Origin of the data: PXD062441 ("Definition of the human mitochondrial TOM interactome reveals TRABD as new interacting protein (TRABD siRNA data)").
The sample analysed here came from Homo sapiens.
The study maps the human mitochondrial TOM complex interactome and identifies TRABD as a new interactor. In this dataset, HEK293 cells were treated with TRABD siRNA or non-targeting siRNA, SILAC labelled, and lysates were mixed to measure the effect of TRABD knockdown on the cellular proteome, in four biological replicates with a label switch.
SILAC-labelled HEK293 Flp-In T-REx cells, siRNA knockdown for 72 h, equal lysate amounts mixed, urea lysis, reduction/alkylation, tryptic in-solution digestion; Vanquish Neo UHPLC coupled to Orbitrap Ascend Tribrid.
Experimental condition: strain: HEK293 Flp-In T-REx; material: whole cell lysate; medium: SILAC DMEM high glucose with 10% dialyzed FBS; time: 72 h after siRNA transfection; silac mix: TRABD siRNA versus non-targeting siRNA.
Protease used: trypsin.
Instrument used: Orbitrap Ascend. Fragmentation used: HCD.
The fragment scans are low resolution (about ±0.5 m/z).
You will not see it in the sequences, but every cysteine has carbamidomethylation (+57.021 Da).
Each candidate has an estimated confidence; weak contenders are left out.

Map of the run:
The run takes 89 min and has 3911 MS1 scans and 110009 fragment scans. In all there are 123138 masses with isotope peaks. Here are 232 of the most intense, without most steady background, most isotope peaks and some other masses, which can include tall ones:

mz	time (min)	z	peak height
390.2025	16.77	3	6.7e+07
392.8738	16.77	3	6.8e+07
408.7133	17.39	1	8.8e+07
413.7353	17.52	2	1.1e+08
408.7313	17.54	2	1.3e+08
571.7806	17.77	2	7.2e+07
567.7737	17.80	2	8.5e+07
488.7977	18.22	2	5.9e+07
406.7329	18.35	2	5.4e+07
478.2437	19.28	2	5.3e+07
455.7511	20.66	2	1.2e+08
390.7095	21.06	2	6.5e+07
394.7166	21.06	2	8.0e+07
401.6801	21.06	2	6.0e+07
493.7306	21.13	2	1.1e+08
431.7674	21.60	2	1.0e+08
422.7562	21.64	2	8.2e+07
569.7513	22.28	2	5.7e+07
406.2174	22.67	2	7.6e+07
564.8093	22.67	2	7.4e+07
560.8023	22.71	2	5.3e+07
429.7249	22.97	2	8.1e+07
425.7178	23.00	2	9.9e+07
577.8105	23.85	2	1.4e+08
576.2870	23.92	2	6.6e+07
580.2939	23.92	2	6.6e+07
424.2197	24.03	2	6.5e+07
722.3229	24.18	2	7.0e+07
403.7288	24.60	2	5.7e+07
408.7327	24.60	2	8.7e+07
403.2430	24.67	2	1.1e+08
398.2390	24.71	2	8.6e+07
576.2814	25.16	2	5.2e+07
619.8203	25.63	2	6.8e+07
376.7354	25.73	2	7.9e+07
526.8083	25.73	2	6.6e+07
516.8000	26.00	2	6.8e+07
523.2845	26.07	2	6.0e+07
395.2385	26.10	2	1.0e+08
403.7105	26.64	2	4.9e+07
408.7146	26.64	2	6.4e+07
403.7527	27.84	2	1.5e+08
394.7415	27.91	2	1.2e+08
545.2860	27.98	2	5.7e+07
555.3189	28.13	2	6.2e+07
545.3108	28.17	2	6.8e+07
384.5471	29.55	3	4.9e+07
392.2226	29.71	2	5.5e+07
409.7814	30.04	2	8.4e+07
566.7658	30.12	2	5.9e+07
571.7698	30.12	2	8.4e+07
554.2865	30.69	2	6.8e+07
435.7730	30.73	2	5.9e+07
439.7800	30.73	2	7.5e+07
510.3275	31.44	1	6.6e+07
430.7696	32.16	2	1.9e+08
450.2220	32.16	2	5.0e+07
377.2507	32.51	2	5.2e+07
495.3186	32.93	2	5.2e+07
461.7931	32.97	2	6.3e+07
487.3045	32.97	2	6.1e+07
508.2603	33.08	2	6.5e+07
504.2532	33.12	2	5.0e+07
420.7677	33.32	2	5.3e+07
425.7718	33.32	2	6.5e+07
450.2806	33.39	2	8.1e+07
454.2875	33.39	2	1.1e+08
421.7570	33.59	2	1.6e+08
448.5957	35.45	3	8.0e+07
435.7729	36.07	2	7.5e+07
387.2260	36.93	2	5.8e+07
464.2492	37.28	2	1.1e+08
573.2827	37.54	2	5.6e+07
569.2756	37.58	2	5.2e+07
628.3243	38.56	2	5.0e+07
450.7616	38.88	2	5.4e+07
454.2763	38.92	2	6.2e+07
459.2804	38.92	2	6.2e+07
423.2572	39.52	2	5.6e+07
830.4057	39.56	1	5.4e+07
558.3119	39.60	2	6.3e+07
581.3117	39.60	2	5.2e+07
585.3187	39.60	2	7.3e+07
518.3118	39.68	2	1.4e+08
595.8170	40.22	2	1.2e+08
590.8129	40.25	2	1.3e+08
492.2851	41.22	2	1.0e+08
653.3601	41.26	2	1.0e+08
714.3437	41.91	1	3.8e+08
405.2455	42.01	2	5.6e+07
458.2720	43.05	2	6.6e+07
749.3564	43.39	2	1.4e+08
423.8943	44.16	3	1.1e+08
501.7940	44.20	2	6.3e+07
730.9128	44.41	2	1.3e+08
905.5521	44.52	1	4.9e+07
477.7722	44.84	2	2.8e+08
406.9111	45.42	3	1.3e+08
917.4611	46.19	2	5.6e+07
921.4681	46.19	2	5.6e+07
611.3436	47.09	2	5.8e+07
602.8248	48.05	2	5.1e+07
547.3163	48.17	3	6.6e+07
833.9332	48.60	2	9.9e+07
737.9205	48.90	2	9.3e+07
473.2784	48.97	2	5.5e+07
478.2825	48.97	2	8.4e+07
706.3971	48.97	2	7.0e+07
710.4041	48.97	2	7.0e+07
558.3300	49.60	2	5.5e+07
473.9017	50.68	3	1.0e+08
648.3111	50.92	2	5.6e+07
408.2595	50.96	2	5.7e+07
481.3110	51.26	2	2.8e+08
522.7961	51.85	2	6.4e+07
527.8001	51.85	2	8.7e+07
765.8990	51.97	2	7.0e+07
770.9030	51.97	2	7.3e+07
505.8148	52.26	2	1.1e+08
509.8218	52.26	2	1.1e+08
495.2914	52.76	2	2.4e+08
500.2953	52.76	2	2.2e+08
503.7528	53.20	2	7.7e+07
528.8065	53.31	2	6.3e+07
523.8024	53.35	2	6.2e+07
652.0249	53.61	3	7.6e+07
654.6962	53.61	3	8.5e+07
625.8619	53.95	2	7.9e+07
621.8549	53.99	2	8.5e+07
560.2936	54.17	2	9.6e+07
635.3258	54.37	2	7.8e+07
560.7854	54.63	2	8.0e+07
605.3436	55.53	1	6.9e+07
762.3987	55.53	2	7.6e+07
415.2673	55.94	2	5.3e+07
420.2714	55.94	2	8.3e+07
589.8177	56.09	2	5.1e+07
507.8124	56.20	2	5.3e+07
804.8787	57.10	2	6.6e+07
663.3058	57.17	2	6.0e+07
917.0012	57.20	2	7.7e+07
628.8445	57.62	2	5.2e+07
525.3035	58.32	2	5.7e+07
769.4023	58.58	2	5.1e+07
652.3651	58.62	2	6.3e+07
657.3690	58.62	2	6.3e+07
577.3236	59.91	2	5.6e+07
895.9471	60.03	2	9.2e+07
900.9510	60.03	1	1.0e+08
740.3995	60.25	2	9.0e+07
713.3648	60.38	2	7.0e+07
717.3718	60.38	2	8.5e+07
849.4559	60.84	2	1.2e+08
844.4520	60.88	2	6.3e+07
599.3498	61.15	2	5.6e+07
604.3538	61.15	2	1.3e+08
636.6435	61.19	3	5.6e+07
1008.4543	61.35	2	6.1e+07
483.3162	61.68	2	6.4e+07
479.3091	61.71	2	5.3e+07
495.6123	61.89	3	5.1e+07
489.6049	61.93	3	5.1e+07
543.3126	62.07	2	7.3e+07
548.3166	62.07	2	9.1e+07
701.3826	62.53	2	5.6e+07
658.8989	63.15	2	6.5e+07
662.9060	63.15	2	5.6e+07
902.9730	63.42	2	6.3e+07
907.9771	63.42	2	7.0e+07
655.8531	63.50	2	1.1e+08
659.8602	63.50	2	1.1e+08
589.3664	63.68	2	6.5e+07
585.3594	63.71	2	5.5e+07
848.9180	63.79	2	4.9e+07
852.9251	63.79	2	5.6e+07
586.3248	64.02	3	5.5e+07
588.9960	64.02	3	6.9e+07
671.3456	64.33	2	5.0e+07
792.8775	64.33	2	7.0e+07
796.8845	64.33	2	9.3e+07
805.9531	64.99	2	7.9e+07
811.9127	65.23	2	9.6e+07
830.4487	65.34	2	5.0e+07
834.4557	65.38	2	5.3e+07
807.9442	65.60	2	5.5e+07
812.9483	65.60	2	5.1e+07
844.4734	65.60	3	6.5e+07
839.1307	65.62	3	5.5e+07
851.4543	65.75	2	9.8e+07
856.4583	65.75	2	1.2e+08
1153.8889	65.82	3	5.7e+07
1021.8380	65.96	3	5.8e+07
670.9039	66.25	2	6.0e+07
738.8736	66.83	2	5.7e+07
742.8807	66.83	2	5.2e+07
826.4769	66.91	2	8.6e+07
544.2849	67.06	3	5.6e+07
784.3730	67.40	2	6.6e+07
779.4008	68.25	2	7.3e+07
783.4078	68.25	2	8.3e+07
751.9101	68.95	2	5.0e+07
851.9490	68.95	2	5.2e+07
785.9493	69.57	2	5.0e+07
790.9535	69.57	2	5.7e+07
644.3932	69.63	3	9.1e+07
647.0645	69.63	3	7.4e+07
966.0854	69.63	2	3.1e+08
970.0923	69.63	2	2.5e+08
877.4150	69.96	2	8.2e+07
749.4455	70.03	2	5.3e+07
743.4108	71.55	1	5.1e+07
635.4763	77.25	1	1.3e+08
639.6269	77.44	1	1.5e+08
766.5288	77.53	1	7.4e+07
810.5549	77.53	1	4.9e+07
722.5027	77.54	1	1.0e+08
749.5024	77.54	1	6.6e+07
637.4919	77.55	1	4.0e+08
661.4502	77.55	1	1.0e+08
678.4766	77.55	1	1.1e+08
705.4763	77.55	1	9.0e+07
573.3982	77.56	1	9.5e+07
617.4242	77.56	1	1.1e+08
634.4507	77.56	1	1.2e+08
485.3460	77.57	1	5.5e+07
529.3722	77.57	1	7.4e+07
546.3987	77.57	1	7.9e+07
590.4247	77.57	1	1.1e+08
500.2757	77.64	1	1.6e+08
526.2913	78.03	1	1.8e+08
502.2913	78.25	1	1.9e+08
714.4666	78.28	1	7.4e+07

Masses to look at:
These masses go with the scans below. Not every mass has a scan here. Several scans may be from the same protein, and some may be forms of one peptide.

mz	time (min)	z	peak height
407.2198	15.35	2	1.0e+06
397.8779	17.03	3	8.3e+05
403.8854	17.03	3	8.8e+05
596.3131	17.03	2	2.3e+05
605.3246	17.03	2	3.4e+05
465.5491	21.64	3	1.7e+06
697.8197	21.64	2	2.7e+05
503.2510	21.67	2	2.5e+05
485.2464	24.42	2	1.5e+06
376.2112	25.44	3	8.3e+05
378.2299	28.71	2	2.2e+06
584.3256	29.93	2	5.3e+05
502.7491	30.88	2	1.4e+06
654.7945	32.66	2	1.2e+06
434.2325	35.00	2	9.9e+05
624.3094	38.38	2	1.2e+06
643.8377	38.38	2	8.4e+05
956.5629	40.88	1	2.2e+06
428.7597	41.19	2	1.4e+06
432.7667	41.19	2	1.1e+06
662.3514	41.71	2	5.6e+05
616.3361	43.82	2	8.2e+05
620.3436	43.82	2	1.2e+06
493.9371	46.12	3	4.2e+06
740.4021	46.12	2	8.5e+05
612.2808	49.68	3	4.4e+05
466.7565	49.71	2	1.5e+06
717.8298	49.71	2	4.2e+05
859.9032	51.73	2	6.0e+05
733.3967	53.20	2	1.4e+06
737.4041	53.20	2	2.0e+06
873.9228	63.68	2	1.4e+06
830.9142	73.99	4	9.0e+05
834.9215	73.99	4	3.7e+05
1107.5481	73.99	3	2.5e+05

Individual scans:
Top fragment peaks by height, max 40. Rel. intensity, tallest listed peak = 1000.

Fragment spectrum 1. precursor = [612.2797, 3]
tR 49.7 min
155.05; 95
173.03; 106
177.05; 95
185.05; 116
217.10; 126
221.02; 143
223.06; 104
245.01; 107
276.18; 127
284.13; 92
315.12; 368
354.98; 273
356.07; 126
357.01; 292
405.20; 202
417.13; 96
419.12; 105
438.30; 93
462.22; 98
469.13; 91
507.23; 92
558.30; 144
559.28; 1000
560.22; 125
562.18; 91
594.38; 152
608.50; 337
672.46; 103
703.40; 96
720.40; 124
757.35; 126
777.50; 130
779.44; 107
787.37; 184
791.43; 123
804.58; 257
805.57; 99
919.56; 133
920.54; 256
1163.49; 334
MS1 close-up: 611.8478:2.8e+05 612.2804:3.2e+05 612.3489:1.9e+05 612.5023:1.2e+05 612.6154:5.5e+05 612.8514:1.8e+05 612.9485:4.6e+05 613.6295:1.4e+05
Peak labels: {"155.05": "y1", "315.12": "y2", "462.22": "y3", "558.30": "y9^2+", "559.28": "y4", "560.22": "y4 13C", "562.18": "b4", "608.50": "y10^2+", "672.46": "y5", "720.40": "b6", "779.44": "y13^2+", "787.37": "y6", "791.43": "b7", "920.54": "b8", "1163.49": "b10"}
Call: YNFHGTAEQDLPFCK[+8.0142] (prob. 0.99)
Source protein: Tyrosine-protein kinase CSK (CSK, P41240)

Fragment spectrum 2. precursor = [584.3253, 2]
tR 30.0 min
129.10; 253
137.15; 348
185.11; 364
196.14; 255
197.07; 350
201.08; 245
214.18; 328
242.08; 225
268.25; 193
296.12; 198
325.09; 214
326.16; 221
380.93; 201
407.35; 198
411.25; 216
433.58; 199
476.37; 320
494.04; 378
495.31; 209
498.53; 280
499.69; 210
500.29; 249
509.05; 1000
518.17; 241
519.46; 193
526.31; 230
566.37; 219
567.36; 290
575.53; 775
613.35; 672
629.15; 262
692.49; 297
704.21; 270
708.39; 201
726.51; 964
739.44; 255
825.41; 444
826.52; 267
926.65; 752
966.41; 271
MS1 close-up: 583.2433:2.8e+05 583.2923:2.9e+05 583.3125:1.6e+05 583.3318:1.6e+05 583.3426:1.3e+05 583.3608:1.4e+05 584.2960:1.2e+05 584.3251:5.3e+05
Peak labels: {"137.15": "y1-18", "214.18": "a2", "242.08": "b2", "325.09": "b3-18", "326.16": "b3-17", "411.25": "y3", "526.31": "y4", "575.53": "p-18^2+", "613.35": "y5", "708.39": "y6-18", "726.51": "y6", "739.44": "b7-18", "825.41": "y7", "826.52": "y7 13C", "926.65": "y8"}
Call: QLTVLSDQQK[+8.0142] (prob. 0.99)
Source protein: Exportin-T (XPOT, O43592)

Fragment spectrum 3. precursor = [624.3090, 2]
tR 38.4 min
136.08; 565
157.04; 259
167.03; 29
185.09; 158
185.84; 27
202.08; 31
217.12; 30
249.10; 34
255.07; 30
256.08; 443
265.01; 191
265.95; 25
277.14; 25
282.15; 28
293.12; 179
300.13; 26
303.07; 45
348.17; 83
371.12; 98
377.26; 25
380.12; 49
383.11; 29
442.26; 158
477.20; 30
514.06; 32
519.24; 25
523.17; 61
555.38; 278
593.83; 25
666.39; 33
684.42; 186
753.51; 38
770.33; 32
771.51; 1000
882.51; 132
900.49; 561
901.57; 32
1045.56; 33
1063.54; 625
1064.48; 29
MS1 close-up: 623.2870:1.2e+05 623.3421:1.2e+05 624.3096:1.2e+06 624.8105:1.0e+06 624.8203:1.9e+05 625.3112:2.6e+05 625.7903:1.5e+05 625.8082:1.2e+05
Peak labels: {"136.08": "Y immonium", "157.04": "a2", "185.09": "y1 or b2", "256.08": "y2", "348.17": "b3", "371.12": "y3", "377.26": "y7-18^2+", "442.26": "y4", "477.20": "b4", "555.38": "y5", "666.39": "y6-18", "684.42": "y6", "753.51": "y7-18", "771.51": "y7", "882.51": "y8-18", "900.49": "y8", "901.57": "y8 13C", "1063.54": "y9", "1064.48": "y9 13C"}
Call: ALYESELADAR[+10.0083] (prob. 0.99)
Source protein: Lamin-B2 (LMNB2, Q03252)

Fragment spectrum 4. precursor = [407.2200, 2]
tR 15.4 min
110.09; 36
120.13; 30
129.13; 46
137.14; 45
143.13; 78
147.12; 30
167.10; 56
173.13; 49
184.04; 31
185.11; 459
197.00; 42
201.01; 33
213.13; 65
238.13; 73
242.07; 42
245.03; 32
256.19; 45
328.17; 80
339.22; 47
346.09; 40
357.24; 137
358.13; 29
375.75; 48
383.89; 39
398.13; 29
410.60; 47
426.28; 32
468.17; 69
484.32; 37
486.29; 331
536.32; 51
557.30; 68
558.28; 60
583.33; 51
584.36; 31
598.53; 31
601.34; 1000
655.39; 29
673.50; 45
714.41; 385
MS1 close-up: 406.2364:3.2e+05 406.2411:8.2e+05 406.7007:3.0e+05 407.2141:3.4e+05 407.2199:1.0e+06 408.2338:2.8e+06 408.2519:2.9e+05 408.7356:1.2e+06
Peak labels: {"167.10": "y1-18", "185.11": "y1", "213.13": "b2", "238.13": "y2-18", "256.19": "y2", "328.17": "b3", "339.22": "y3-18", "357.24": "y3", "358.13": "y3 13C", "468.17": "y4-18", "486.29": "y4", "583.33": "y5-18", "601.34": "y5", "714.41": "y6"}
Call: VLDETAR[+10.0083] (prob. 0.99)
Source protein: Lamin-B2 (LMNB2, Q03252)

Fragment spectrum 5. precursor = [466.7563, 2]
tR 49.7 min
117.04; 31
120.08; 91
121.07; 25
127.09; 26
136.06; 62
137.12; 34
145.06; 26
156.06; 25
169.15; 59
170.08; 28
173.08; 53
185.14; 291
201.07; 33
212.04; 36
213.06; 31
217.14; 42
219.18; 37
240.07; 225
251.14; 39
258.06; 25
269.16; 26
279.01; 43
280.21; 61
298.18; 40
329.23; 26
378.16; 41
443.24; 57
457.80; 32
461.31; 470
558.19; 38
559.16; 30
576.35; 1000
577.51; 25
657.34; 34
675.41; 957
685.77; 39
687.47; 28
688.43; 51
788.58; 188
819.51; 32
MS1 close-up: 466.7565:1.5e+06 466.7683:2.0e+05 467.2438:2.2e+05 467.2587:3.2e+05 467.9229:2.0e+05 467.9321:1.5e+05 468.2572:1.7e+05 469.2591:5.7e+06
Peak labels: {"117.04": "a2", "127.09": "b2-18", "136.06": "Y immonium", "145.06": "b2", "185.14": "y1", "240.07": "b3-18", "258.06": "b3", "298.18": "y2", "443.24": "y3-18", "457.80": "p-18^2+", "461.31": "y3", "576.35": "y4", "577.51": "y4 13C", "657.34": "y5-18", "675.41": "y5", "788.58": "y6"}
Call: GSLVDYLR[+10.0083] (prob. 0.99)
Source protein: Tyrosine-protein kinase CSK (CSK, P41240)

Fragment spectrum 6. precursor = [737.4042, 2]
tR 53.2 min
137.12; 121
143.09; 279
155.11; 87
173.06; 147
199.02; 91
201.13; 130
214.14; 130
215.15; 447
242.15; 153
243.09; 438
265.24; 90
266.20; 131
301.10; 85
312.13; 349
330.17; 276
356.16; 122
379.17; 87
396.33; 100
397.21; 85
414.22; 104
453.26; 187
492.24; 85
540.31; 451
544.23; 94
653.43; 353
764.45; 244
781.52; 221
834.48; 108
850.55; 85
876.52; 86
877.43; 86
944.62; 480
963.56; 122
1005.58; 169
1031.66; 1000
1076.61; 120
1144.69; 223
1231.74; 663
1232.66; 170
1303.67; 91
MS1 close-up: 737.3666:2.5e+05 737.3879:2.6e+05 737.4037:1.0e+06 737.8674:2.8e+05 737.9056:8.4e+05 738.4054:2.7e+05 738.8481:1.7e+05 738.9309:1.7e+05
Peak labels: {"137.12": "y1-18", "155.11": "y1", "215.15": "a2", "243.09": "b2", "265.24": "y2-18", "266.20": "y2-17", "312.13": "b3-18", "330.17": "b3", "379.17": "y3-17", "396.33": "y3", "453.26": "y4", "540.31": "y5", "653.43": "y6", "764.45": "y7-17", "781.52": "y7", "944.62": "y8", "1031.66": "y9", "1144.69": "y10", "1231.74": "y11", "1232.66": "y11 13C"}
Call: LESLSYQLSGLQK[+8.0142] (prob. 0.99)
Source protein: Lamin-B2 (LMNB2, Q03252)

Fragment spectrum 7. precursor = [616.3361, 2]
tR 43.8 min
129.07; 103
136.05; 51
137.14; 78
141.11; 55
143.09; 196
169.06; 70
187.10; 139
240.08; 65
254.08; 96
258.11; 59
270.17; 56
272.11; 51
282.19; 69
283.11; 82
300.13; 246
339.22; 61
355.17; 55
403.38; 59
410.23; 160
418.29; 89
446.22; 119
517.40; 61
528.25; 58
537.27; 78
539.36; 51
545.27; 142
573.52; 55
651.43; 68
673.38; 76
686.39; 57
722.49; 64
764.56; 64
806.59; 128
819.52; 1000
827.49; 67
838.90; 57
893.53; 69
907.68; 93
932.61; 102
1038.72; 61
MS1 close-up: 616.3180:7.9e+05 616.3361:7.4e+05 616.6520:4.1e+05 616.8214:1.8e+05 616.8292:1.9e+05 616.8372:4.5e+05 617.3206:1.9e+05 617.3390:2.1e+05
Peak labels: {"136.05": "Y immonium", "169.06": "b2-18", "187.10": "b2", "272.11": "a3", "282.19": "b3-18", "300.13": "b3", "410.23": "y7^2+", "537.27": "y4", "651.43": "y5", "722.49": "y6", "819.52": "y7", "932.61": "y8"}
Call: EGIIPANYVQK (prob. 0.99)
Source protein: Tyrosine-protein kinase CSK (CSK, P41240)

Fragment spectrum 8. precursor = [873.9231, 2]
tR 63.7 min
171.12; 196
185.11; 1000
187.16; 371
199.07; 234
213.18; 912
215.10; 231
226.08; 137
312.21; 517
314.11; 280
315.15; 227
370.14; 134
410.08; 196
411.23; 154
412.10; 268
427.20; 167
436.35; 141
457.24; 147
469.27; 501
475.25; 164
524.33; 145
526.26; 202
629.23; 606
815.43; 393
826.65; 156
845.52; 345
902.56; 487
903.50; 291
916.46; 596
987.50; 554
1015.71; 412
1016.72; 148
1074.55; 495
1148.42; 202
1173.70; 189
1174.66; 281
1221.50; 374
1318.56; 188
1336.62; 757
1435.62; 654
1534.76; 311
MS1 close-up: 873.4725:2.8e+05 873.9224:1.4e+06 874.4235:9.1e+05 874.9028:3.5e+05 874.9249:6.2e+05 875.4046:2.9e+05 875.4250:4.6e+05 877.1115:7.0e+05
Peak labels: {"185.11": "a2", "213.18": "b2", "312.21": "b3", "412.10": "y3", "469.27": "y4", "526.26": "b5", "629.23": "y5", "815.43": "y6", "916.46": "y7", "987.50": "y8", "1074.55": "y9", "1221.50": "y10", "1318.56": "y11-18", "1336.62": "y11", "1435.62": "y12", "1534.76": "y13"}
Call: LVVVDFSATWCGPCK[+8.0142] (prob. 0.99)
Source protein: Thioredoxin (TXN, P10599)

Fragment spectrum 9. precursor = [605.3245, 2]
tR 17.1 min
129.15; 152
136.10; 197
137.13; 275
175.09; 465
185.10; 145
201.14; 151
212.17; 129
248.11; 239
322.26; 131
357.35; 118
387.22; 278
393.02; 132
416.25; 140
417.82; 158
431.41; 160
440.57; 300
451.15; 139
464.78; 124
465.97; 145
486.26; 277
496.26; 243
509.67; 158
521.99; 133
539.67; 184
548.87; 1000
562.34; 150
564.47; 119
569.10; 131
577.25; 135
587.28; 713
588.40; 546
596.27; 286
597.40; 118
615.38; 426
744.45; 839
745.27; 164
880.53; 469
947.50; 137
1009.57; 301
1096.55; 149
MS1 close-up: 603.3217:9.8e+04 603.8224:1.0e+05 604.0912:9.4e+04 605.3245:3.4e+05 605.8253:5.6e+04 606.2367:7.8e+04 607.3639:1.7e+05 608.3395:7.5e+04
Peak labels: {"185.10": "y1", "201.14": "b2", "387.22": "y3", "440.57": "y7^2+", "486.26": "y4", "496.26": "y8-18^2+", "548.87": "y9^2+", "577.25": "b5-18", "596.27": "p-18^2+", "615.38": "y5", "744.45": "y6", "745.27": "y6 13C", "880.53": "y7", "1009.57": "y8", "1096.55": "y9"}
Call: ISEK[+8.0142]EEVTTR[+10.0083] (prob. 0.99)
Source protein: Lamin-B2 (LMNB2, Q03252)

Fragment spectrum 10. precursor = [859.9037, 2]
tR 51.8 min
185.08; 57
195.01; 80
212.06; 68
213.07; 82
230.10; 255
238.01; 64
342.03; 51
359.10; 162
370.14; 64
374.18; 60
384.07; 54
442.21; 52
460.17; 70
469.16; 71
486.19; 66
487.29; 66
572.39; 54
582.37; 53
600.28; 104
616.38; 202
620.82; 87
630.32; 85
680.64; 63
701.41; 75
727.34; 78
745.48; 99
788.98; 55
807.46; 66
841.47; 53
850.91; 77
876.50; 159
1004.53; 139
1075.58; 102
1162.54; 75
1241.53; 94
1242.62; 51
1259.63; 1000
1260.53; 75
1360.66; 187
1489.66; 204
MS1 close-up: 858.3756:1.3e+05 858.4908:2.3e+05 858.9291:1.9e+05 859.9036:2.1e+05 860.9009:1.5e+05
Peak labels: {"185.08": "y1", "212.06": "b2-18", "213.07": "b2-17", "230.10": "b2", "342.03": "b3-17", "359.10": "b3", "442.21": "b4-18", "460.17": "b4", "616.38": "y5", "630.32": "y11^2+", "727.34": "y6-18", "745.48": "y6 or y13^2+", "850.91": "p-18^2+", "876.50": "y7", "1004.53": "y8", "1075.58": "y9", "1162.54": "y10", "1241.53": "y11-18", "1259.63": "y11", "1260.53": "y11 13C", "1360.66": "y12", "1489.66": "y13"}
Call: TQETPSAQMEGFLNR[+10.0083] (prob. 0.99)
Source protein: Spectrin beta chain, non-erythrocytic 1 (SPTBN1, Q01082)

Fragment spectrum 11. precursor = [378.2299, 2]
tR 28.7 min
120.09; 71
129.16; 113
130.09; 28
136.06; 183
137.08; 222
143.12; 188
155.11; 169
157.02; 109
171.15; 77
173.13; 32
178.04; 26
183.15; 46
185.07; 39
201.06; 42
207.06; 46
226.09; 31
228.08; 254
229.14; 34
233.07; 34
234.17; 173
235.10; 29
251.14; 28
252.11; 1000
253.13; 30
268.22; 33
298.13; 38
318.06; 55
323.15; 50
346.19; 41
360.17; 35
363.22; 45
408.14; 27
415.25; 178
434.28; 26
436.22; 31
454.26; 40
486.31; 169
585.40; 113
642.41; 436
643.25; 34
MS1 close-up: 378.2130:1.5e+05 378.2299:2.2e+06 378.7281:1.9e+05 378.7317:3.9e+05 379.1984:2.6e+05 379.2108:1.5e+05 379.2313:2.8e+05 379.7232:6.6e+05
Peak labels: {"136.06": "Y immonium", "137.08": "y1-18", "143.12": "a2", "155.11": "y1", "171.15": "b2", "234.17": "y2-18", "252.11": "y2", "323.15": "b4-18", "415.25": "y3", "486.31": "y4", "585.40": "y5", "642.41": "y6", "643.25": "y6 13C"}
Call: LGVAYPK[+8.0142] (prob. 0.99)
Source protein: UDP-N-acetylhexosamine pyrophosphorylase (UAP1, Q16222)

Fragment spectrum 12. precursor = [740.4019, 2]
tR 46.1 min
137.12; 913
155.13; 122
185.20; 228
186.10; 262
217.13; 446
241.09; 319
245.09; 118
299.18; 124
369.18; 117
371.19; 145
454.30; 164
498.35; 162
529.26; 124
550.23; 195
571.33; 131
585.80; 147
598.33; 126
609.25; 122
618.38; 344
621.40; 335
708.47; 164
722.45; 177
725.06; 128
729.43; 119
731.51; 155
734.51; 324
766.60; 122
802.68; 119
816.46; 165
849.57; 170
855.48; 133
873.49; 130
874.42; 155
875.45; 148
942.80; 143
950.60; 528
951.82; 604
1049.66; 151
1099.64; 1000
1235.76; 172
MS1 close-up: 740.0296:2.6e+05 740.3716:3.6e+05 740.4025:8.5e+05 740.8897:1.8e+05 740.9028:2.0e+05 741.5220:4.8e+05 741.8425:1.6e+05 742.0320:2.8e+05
Peak labels: {"137.12": "y1-18", "155.13": "y1", "217.13": "a2", "245.09": "b2", "371.19": "y3", "550.23": "y9^2+", "571.33": "y5", "618.38": "y10^2+", "708.47": "y6", "731.51": "p-18^2+", "855.48": "y7", "1099.64": "y9", "1235.76": "y10"}
Call: MIK[+8.0142]PFFHSLSEK[+8.0142] (prob. 0.99)
Source protein: Thioredoxin (TXN, P10599)

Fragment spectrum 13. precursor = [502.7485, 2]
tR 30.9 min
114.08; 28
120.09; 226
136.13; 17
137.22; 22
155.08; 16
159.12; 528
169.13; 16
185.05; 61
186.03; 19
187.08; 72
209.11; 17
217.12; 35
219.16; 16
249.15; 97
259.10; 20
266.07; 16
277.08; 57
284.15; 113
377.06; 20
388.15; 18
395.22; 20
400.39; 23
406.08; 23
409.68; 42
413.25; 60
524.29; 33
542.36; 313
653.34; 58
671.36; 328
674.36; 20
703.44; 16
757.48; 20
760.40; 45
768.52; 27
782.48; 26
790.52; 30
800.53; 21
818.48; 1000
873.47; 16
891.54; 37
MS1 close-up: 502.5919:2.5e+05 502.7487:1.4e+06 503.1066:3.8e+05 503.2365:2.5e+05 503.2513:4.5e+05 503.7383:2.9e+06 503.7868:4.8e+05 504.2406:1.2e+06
Peak labels: {"120.09": "F immonium", "159.12": "a2", "169.13": "b2-18", "185.05": "y1", "187.08": "b2", "284.15": "y2", "395.22": "y3-18", "409.68": "y6^2+", "413.25": "y3", "524.29": "y4-18", "542.36": "y4", "653.34": "y5-18", "671.36": "y5", "800.53": "y6-18", "818.48": "y6"}
Call: SVFEEEVR[+10.0083] (prob. 0.99)
Source protein: Lamin-B2 (LMNB2, Q03252)

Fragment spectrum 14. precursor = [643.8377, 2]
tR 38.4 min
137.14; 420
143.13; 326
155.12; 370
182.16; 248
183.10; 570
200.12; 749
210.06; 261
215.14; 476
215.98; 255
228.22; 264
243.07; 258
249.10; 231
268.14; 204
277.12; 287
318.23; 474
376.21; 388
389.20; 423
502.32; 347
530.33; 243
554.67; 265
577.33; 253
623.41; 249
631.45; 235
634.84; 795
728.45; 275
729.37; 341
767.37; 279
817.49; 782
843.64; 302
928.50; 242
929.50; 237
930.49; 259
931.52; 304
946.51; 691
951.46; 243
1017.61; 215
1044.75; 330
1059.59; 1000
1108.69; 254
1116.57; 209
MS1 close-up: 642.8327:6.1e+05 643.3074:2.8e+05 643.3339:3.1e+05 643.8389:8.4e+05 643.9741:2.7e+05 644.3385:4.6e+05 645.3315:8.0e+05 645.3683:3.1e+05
Peak labels: {"137.14": "y1-18", "155.12": "y1", "200.12": "a2", "210.06": "b2-18", "228.22": "b2", "318.23": "y2", "389.20": "y3", "502.32": "y4", "530.33": "y9^2+", "631.45": "y5", "634.84": "p-18^2+", "767.37": "b7-18", "817.49": "y7", "928.50": "y8-18", "946.51": "y8", "951.46": "b9-18", "1059.59": "y9"}
Call: QVLEGEEIAYK[+8.0142] (prob. 0.99)
Source protein: Lamin-B2 (LMNB2, Q03252)

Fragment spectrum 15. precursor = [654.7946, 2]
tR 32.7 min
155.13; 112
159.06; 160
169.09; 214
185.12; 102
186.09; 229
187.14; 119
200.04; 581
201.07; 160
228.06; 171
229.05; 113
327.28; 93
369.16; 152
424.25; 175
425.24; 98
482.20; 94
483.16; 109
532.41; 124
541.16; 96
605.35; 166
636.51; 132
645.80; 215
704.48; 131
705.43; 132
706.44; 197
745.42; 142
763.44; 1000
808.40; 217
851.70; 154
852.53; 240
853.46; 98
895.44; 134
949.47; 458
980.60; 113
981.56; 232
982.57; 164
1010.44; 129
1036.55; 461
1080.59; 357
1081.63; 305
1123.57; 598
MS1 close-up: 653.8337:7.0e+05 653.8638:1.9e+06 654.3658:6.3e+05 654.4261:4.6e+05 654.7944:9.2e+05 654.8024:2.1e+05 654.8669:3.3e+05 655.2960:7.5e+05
Peak labels: {"159.06": "W immonium", "169.09": "b2-17", "185.12": "y1", "186.09": "b2", "605.35": "y5", "645.80": "p-18^2+", "704.48": "b7", "706.44": "y6", "745.42": "y7-18", "763.44": "y7", "949.47": "y8", "1036.55": "y9", "1123.57": "y10"}
Call: GQSSWGTGESFR[+10.0083] (prob. 0.99)
Source protein: Lamin-B2 (LMNB2, Q03252)

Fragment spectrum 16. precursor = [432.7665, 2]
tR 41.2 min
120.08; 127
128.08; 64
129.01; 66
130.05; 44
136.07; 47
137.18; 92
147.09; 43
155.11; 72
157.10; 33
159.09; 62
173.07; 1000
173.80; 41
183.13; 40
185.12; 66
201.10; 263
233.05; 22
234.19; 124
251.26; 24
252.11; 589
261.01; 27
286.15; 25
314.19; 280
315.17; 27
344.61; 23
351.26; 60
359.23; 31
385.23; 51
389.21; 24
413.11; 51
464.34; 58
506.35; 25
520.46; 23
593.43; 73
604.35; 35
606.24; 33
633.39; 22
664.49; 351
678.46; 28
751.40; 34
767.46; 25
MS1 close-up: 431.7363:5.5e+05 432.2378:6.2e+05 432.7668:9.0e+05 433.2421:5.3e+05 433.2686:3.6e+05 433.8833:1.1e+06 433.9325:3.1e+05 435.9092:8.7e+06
Peak labels: {"137.18": "y1-18", "155.11": "y1", "173.07": "a2", "183.13": "b2-18", "201.10": "b2", "234.19": "y2-18", "252.11": "y2", "351.26": "y3", "389.21": "y7^2+", "464.34": "y4", "593.43": "y5", "664.49": "y6"}
Call: SIAELVPK[+8.0142] (prob. 0.99)
Source protein: V-type proton ATPase subunit d 1 (ATP6V0D1, P61421)

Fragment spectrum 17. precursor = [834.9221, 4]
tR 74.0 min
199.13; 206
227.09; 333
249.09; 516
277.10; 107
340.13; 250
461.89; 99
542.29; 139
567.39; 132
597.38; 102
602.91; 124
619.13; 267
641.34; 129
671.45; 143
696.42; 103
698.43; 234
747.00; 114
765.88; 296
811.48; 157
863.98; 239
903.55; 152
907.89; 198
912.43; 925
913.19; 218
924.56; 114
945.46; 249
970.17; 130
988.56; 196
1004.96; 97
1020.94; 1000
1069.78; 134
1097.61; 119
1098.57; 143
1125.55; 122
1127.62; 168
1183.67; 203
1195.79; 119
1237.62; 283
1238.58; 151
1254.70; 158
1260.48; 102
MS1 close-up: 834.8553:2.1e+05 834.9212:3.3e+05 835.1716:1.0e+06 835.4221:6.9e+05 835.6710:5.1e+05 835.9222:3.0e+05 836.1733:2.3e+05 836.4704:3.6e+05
Peak labels: {"199.13": "y3^2+", "249.09": "a2", "277.10": "b2", "542.29": "b9^2+", "597.38": "y5", "696.42": "y12^2+", "698.43": "y6", "747.00": "y13^2+", "811.48": "y7", "863.98": "y15^2+", "903.55": "y16-18^2+", "907.89": "y24^3+", "912.43": "y16^2+", "924.56": "y8", "970.17": "y17^2+", "988.56": "y26^3+", "1020.94": "y27^3+", "1127.62": "y20^2+", "1183.67": "y10", "1195.79": "y21^2+", "1237.62": "y11-17", "1238.58": "y11-17 13C", "1254.70": "y11", "1260.48": "y22^2+"}
Call: YLPELMAEK[+8.0142]DSLDPSFTHAMQLLTAEIEK[+8.0142] (prob. 0.99)
Source protein: KH domain-containing, RNA-binding, signal transduction-associated protein 1 (KHDRBS1, Q07666)

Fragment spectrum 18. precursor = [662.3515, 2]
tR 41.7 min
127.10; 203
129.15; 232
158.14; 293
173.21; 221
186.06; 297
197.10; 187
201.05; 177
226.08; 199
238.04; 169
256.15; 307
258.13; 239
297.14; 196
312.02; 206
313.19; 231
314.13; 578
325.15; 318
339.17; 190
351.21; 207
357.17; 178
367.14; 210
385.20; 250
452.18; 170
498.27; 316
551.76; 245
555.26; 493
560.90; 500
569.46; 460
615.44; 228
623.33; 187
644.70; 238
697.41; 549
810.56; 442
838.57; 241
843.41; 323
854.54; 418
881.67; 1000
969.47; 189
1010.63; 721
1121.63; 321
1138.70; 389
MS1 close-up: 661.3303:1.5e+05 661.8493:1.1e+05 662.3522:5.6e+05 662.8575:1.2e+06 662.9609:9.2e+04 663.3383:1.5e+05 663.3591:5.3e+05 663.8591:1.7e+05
Peak labels: {"158.14": "a2", "186.06": "b2", "256.15": "y2", "297.14": "b3-17", "314.13": "b3", "367.14": "y3-18", "385.20": "y3", "498.27": "y4", "569.46": "y5", "697.41": "y6", "810.56": "y7", "881.67": "y8", "1010.63": "y9", "1121.63": "y10-17", "1138.70": "y10"}
Call: NAQEALQAIETK[+8.0142] (prob. 0.99)
Source protein: Exportin-T (XPOT, O43592)

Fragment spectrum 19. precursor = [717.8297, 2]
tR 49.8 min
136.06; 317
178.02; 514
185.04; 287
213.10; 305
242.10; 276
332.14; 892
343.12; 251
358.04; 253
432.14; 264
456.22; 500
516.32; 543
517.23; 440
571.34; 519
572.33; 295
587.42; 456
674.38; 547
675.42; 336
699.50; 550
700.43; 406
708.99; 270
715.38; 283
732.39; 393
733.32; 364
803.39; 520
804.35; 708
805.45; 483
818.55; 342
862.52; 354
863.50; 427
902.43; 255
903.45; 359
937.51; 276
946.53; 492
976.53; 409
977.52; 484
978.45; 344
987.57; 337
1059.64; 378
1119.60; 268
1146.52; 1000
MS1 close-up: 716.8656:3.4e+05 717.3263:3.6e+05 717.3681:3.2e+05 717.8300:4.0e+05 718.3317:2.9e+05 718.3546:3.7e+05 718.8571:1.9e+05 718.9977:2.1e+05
Peak labels: {"185.04": "y1", "332.14": "y2", "358.04": "b3-18", "708.99": "p-18^2+", "818.55": "y6", "946.53": "y7", "1059.64": "y8", "1146.52": "y9"}
Call: CQSLQEELDFR[+10.0083] (prob. 0.99)
Source protein: Lamin-B2 (LMNB2, Q03252)

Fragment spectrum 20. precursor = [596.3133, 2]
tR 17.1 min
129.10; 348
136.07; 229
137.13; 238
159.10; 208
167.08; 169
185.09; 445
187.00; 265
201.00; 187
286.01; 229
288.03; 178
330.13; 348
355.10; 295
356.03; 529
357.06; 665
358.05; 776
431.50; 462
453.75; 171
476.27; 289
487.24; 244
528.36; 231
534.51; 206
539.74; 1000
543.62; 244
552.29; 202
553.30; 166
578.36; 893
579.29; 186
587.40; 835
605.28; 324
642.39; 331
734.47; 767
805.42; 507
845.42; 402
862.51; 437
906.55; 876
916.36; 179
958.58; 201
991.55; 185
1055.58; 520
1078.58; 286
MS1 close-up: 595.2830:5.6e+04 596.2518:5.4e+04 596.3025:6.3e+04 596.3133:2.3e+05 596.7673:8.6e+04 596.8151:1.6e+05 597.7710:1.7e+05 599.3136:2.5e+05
Relative to scan 9, the neutral mass is about 18.02 Da lighter. Recurring here: that scan's b2. Shifted by that mass, divided by the ion's charge: scan 9's y7 to 862.51, y8 to 991.55, y9 to 1078.58, y9^2+ to 539.74.
Peak labels: {"201.00": "b2", "330.13": "b3", "476.27": "y4", "539.74": "y9^2+", "605.28": "y5", "734.47": "y6", "862.51": "y7", "916.36": "b8", "991.55": "y8", "1078.58": "y9"}
Call: ISEKEEVTTR (prob. 0.99)
Source protein: Lamin-B2 (LMNB2, Q03252)

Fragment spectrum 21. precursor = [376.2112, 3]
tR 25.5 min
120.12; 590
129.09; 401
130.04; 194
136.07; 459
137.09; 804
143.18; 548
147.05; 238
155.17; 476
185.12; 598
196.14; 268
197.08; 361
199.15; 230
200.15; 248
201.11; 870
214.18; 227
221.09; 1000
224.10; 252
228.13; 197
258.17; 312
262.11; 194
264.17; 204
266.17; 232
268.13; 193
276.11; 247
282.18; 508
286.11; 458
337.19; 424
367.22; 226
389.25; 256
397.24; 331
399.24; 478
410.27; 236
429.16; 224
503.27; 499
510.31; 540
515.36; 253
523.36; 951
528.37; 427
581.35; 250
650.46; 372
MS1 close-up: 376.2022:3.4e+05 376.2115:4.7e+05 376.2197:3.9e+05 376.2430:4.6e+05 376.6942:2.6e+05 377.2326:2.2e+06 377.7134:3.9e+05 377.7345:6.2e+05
Peak labels: {"136.07": "Y immonium", "185.12": "y1", "200.15": "y3^2+", "268.13": "y2-18", "286.11": "y2", "399.24": "y3", "429.16": "b3", "528.37": "y4 or b4", "581.35": "b5-18 or y5-18"}
Call: YK[+8.0142]EVAELTR[+10.0083] (prob. 0.98)
Source protein: Spectrin beta chain, non-erythrocytic 1 (SPTBN1, Q01082)

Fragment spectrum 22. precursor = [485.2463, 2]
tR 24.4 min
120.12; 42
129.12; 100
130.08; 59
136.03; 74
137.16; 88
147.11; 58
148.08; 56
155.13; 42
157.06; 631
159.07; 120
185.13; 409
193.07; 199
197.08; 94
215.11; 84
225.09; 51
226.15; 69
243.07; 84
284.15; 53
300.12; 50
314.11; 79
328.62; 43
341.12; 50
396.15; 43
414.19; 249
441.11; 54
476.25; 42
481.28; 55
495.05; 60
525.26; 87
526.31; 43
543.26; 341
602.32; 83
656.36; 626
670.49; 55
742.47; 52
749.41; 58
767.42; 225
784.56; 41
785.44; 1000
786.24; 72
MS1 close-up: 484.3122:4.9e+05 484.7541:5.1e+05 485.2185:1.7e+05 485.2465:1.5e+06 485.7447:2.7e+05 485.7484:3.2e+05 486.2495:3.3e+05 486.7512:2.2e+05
Peak labels: {"157.06": "a2", "185.13": "y1 or b2", "300.12": "y2", "314.11": "b3", "396.15": "y3-18", "414.19": "y3", "476.25": "p-18^2+", "525.26": "y4-18", "543.26": "y4", "656.36": "y5", "670.49": "b6", "767.42": "b7-18 or y6-18", "785.44": "y6", "786.24": "y6 13C"}
Call: ALELENDR[+10.0083] (prob. 0.99)
Source protein: Lamin-B2 (LMNB2, Q03252)

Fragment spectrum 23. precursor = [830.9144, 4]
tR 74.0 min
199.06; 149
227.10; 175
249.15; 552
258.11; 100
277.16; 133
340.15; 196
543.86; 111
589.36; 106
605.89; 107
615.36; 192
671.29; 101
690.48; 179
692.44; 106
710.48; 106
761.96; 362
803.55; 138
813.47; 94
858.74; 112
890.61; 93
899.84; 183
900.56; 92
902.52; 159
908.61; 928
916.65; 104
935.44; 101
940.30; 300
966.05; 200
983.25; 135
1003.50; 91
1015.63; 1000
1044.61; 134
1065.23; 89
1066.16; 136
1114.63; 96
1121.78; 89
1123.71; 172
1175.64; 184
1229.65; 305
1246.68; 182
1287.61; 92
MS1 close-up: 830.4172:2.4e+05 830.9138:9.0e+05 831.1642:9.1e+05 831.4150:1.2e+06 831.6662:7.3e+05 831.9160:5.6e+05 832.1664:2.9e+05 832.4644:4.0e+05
Against scan 17, the neutral mass is about 16.03 Da lighter. The peaks in common include scan 17's b2. Shifted by that mass, divided by the ion's charge: scan 17's y24^3+ to 902.52, y26^3+ to 983.25, y27^3+ to 1015.63.
Peak labels: {"249.15": "a2", "258.11": "y2-18", "277.16": "b2", "589.36": "y5", "690.48": "y6", "692.44": "y12^2+ or b18^3+", "803.55": "y7", "858.74": "y23^3+", "902.52": "y24^3+", "908.61": "y16^2+", "916.65": "y8", "935.44": "b25^3+", "940.30": "y25^3+", "966.05": "y17^2+", "983.25": "y26^3+", "1015.63": "y27^3+", "1044.61": "y9", "1066.16": "y19^2+", "1114.63": "y20-18^2+", "1123.71": "y20^2+", "1175.64": "y10", "1229.65": "y11-17", "1246.68": "y11", "1287.61": "y23^2+"}
Call: YLPELMAEKDSLDPSFTHAMQLLTAEIEK (prob. 0.99)
Source protein: KH domain-containing, RNA-binding, signal transduction-associated protein 1 (KHDRBS1, Q07666)

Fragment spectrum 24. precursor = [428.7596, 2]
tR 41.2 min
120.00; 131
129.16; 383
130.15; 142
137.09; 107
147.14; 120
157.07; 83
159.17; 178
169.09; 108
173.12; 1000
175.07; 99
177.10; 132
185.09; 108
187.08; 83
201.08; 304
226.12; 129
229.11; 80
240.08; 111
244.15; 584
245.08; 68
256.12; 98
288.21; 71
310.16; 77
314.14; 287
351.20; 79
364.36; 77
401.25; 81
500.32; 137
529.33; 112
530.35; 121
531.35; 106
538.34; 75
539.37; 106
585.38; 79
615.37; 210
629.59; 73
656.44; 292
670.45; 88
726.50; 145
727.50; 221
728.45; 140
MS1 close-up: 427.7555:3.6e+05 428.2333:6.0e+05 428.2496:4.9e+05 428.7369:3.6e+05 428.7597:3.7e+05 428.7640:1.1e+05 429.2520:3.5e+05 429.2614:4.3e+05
Relative to scan 16, this peptide measures about 8.01 Da lighter. The peaks in common include that scan's b2. Shifted by that mass: that scan's y1 to 147.14, y6 to 656.44.
Peak labels: {"129.16": "y1-18", "147.14": "y1", "173.12": "a2", "201.08": "b2", "226.12": "y2-18", "244.15": "y2 or a3", "401.25": "b4", "656.44": "y6"}
Call: SIAELVPK (prob. 0.90); else KLEEIPK (prob. 0.05)
Source protein: V-type proton ATPase subunit d 1 (ATP6V0D1, P61421)

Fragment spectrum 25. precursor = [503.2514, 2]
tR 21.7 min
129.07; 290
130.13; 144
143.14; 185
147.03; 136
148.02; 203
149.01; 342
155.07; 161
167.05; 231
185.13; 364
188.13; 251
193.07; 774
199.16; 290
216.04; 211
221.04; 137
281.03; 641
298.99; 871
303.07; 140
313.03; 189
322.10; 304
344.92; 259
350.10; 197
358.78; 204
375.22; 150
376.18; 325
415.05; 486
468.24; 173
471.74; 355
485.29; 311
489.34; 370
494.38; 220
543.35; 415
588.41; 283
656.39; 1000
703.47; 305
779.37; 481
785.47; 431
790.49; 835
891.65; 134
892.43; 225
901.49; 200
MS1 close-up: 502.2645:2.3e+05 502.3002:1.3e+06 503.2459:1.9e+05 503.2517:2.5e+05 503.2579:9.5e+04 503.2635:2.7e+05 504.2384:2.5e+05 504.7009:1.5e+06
Peak labels: {"155.07": "y1", "199.16": "a2", "303.07": "y5^2+", "375.22": "y3", "494.38": "p-18^2+", "779.37": "y7", "892.43": "y8"}
Call: ILSSDDYGK[+8.0142] (prob. 0.70)
Source protein: Spectrin beta chain, non-erythrocytic 1 (SPTBN1, Q01082), if the peptide is right

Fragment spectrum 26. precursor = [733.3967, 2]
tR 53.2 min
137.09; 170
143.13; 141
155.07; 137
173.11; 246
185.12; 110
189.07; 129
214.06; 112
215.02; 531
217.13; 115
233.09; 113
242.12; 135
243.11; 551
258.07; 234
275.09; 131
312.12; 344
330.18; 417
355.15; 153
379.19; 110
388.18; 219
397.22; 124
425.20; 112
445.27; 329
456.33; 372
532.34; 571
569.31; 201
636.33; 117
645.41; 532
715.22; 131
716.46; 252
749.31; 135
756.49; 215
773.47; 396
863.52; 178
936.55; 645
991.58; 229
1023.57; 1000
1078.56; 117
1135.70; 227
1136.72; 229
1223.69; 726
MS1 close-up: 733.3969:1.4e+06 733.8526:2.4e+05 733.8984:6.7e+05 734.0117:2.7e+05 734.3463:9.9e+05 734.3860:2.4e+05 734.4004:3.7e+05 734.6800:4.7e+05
Compared with scan 6, this peptide measures about 8.01 Da lighter. Recurring here: scan 6's b2 and b3. Shifted by that mass: that scan's y3 to 388.18, y4 to 445.27, y5 to 532.34, y6 to 645.41, y7 to 773.47.
Peak labels: {"215.02": "a2", "243.11": "b2", "258.07": "y2-17", "275.09": "y2", "312.12": "b3-18", "330.18": "b3", "388.18": "y3", "425.20": "b4-18", "445.27": "y4", "532.34": "y5", "569.31": "y10^2+", "645.41": "y6", "756.49": "y7-17", "773.47": "y7", "936.55": "y8", "1023.57": "y9", "1078.56": "b10", "1136.72": "y10", "1223.69": "y11"}
Call: LESLSYQLSGLQK (prob. 0.99)
Source protein: Lamin-B2 (LMNB2, Q03252)

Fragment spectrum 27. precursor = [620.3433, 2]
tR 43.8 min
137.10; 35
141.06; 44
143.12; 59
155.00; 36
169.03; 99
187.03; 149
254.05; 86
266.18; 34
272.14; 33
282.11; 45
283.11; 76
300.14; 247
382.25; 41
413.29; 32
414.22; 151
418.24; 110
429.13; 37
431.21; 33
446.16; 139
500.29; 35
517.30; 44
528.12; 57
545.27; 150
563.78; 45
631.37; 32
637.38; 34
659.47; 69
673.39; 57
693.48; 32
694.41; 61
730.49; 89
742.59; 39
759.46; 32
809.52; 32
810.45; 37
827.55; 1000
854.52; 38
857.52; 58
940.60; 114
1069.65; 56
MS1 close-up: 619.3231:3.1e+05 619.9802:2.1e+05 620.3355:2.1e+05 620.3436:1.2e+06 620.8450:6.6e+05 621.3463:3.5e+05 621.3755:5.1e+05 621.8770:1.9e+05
Compared with scan 7, this peptide measures about 8.01 Da heavier. The peaks in common include that scan's b2 and b3. Moved by the same mass, divided by the ion's charge: that scan's y4 to 545.27, y5 to 659.47, y6 to 730.49, y7 to 827.55, y7^2+ to 414.22.
Peak labels: {"137.10": "y1-18", "155.00": "y1", "169.03": "b2-18", "187.03": "b2", "266.18": "y2-17", "272.14": "a3", "282.11": "b3-18", "283.11": "y2", "300.14": "b3", "382.25": "y3", "413.29": "b4", "414.22": "y7^2+", "545.27": "y4", "659.47": "y5", "730.49": "y6", "809.52": "y7-18", "810.45": "y7-17", "827.55": "y7", "940.60": "y8"}
Call: EGIIPANYVQK[+8.0142] (prob. 0.99)
Source protein: Tyrosine-protein kinase CSK (CSK, P41240)

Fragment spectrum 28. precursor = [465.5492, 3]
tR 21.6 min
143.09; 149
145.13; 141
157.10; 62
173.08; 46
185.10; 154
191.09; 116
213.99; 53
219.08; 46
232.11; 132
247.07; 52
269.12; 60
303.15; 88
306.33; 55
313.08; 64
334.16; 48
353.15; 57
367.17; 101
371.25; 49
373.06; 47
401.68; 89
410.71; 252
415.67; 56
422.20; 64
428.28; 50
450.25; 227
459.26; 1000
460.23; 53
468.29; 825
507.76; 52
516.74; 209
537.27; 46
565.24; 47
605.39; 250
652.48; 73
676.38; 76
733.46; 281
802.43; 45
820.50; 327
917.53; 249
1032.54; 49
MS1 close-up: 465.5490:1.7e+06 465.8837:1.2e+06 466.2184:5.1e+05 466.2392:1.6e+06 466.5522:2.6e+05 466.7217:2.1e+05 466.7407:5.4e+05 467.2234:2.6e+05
Peak labels: {"143.09": "y2^2+", "145.13": "b2", "185.10": "y1", "232.11": "b3", "303.15": "y5^2+", "367.17": "y7^2+", "371.25": "y3", "401.68": "y8-18^2+", "410.71": "y8^2+", "459.26": "y9^2+", "468.29": "y4", "507.76": "y10-18^2+", "516.74": "y10^2+", "605.39": "y5", "676.38": "y6", "733.46": "y7", "802.43": "y8-18", "820.50": "y8", "917.53": "y9", "1032.54": "y10"}
Call: SGSMDPSGAHPSVR[+10.0083] (prob. 0.99)
Source protein: KH domain-containing, RNA-binding, signal transduction-associated protein 1 (KHDRBS1, Q07666)

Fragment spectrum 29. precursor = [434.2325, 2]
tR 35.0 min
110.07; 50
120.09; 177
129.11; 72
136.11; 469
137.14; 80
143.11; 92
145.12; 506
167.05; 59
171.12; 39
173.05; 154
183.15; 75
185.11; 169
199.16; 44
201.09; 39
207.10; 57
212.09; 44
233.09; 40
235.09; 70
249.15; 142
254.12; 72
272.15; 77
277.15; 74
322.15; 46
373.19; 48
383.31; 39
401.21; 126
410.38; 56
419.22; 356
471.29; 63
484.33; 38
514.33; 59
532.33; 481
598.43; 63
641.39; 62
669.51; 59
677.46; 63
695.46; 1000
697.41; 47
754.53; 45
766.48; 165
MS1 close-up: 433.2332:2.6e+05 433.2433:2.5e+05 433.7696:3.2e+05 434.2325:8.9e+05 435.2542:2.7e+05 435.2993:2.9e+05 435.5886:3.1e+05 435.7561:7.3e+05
Peak labels: {"120.09": "F immonium", "136.11": "Y immonium", "145.12": "a2", "167.05": "y1-18", "173.05": "b2", "185.11": "y1", "254.12": "y2-18", "272.15": "y2", "401.21": "y3-18", "419.22": "y3", "514.33": "y4-18", "532.33": "y4", "695.46": "y5", "766.48": "y6"}
Call: TAYLFSR[+10.0083] (prob. 0.99)
Source protein: Exportin-T (XPOT, O43592)

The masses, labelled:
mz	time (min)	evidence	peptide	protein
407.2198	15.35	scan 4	VLDETAR[+10.0083]	LMNB2
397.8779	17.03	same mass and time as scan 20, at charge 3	ISEKEEVTTR	LMNB2
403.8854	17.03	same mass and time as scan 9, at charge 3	ISEK[+8.0142]EEVTTR[+10.0083]	LMNB2
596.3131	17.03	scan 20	ISEKEEVTTR	LMNB2
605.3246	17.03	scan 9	ISEK[+8.0142]EEVTTR[+10.0083]	LMNB2
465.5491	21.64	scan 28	SGSMDPSGAHPSVR[+10.0083]	KHDRBS1
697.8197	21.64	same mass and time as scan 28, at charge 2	SGSMDPSGAHPSVR[+10.0083]	KHDRBS1
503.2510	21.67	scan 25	ILSSDDYGK[+8.0142] (uncertain)	SPTBN1, if the peptide is right
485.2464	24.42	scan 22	ALELENDR[+10.0083]	LMNB2
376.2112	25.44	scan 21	YK[+8.0142]EVAELTR[+10.0083]	SPTBN1
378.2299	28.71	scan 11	LGVAYPK[+8.0142]	UAP1
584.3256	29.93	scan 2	QLTVLSDQQK[+8.0142]	XPOT
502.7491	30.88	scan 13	SVFEEEVR[+10.0083]	LMNB2
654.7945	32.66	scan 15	GQSSWGTGESFR[+10.0083]	LMNB2
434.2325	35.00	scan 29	TAYLFSR[+10.0083]	XPOT
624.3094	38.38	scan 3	ALYESELADAR[+10.0083]	LMNB2
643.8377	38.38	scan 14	QVLEGEEIAYK[+8.0142]	LMNB2
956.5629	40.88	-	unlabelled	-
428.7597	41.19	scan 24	SIAELVPK	ATP6V0D1
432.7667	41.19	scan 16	SIAELVPK[+8.0142]	ATP6V0D1
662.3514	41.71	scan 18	NAQEALQAIETK[+8.0142]	XPOT
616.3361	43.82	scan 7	EGIIPANYVQK	CSK
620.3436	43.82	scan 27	EGIIPANYVQK[+8.0142]	CSK
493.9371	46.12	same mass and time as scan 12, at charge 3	MIK[+8.0142]PFFHSLSEK[+8.0142]	TXN
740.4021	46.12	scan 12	MIK[+8.0142]PFFHSLSEK[+8.0142]	TXN
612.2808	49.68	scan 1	YNFHGTAEQDLPFCK[+8.0142]	CSK
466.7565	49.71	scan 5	GSLVDYLR[+10.0083]	CSK
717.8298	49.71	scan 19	CQSLQEELDFR[+10.0083]	LMNB2
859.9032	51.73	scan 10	TQETPSAQMEGFLNR[+10.0083]	SPTBN1
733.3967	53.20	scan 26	LESLSYQLSGLQK	LMNB2
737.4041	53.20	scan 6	LESLSYQLSGLQK[+8.0142]	LMNB2
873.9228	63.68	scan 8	LVVVDFSATWCGPCK[+8.0142]	TXN
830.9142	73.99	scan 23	YLPELMAEKDSLDPSFTHAMQLLTAEIEK	KHDRBS1
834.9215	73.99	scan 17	YLPELMAEK[+8.0142]DSLDPSFTHAMQLLTAEIEK[+8.0142]	KHDRBS1
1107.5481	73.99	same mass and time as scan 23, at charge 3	YLPELMAEKDSLDPSFTHAMQLLTAEIEK	KHDRBS1

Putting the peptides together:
- Scans 1, 5, 7 and 27: 3 peptides of Tyrosine-protein kinase CSK (CSK, P41240). These scans cover residues 18-32, 57-67 and 272-279 of its 450 residues.
- Scans 2, 18 and 29: 3 peptides of Exportin-T (XPOT, O43592). These scans cover residues 317-328, 360-369 and 544-550 of its 962 residues.
- Scans 3, 4, 6, 9, 13, 14, 15, 19, 20, 22 and 26: 9 peptides of Lamin-B2 (LMNB2, Q03252). These scans cover residues 66-73, 78-87, 94-104, 106-112, 212-222, 224-231, 314-326, 506-516 and 550-561 of its 620 residues.
- Scans 8 and 12: 2 peptides of Thioredoxin (TXN, P10599). These scans cover residues 22-48 of its 105 residues.
- Scans 10 and 21: 2 peptides of Spectrin beta chain, non-erythrocytic 1 (SPTBN1, Q01082). These scans cover residues 831-839 and 2192-2206 of its 2364 residues. Scan 25 may belong here too.
- Scans 17, 23 and 28: 2 peptides of KH domain-containing, RNA-binding, signal transduction-associated protein 1 (KHDRBS1, Q07666). These scans cover residues 18-31 and 103-131 of its 443 residues.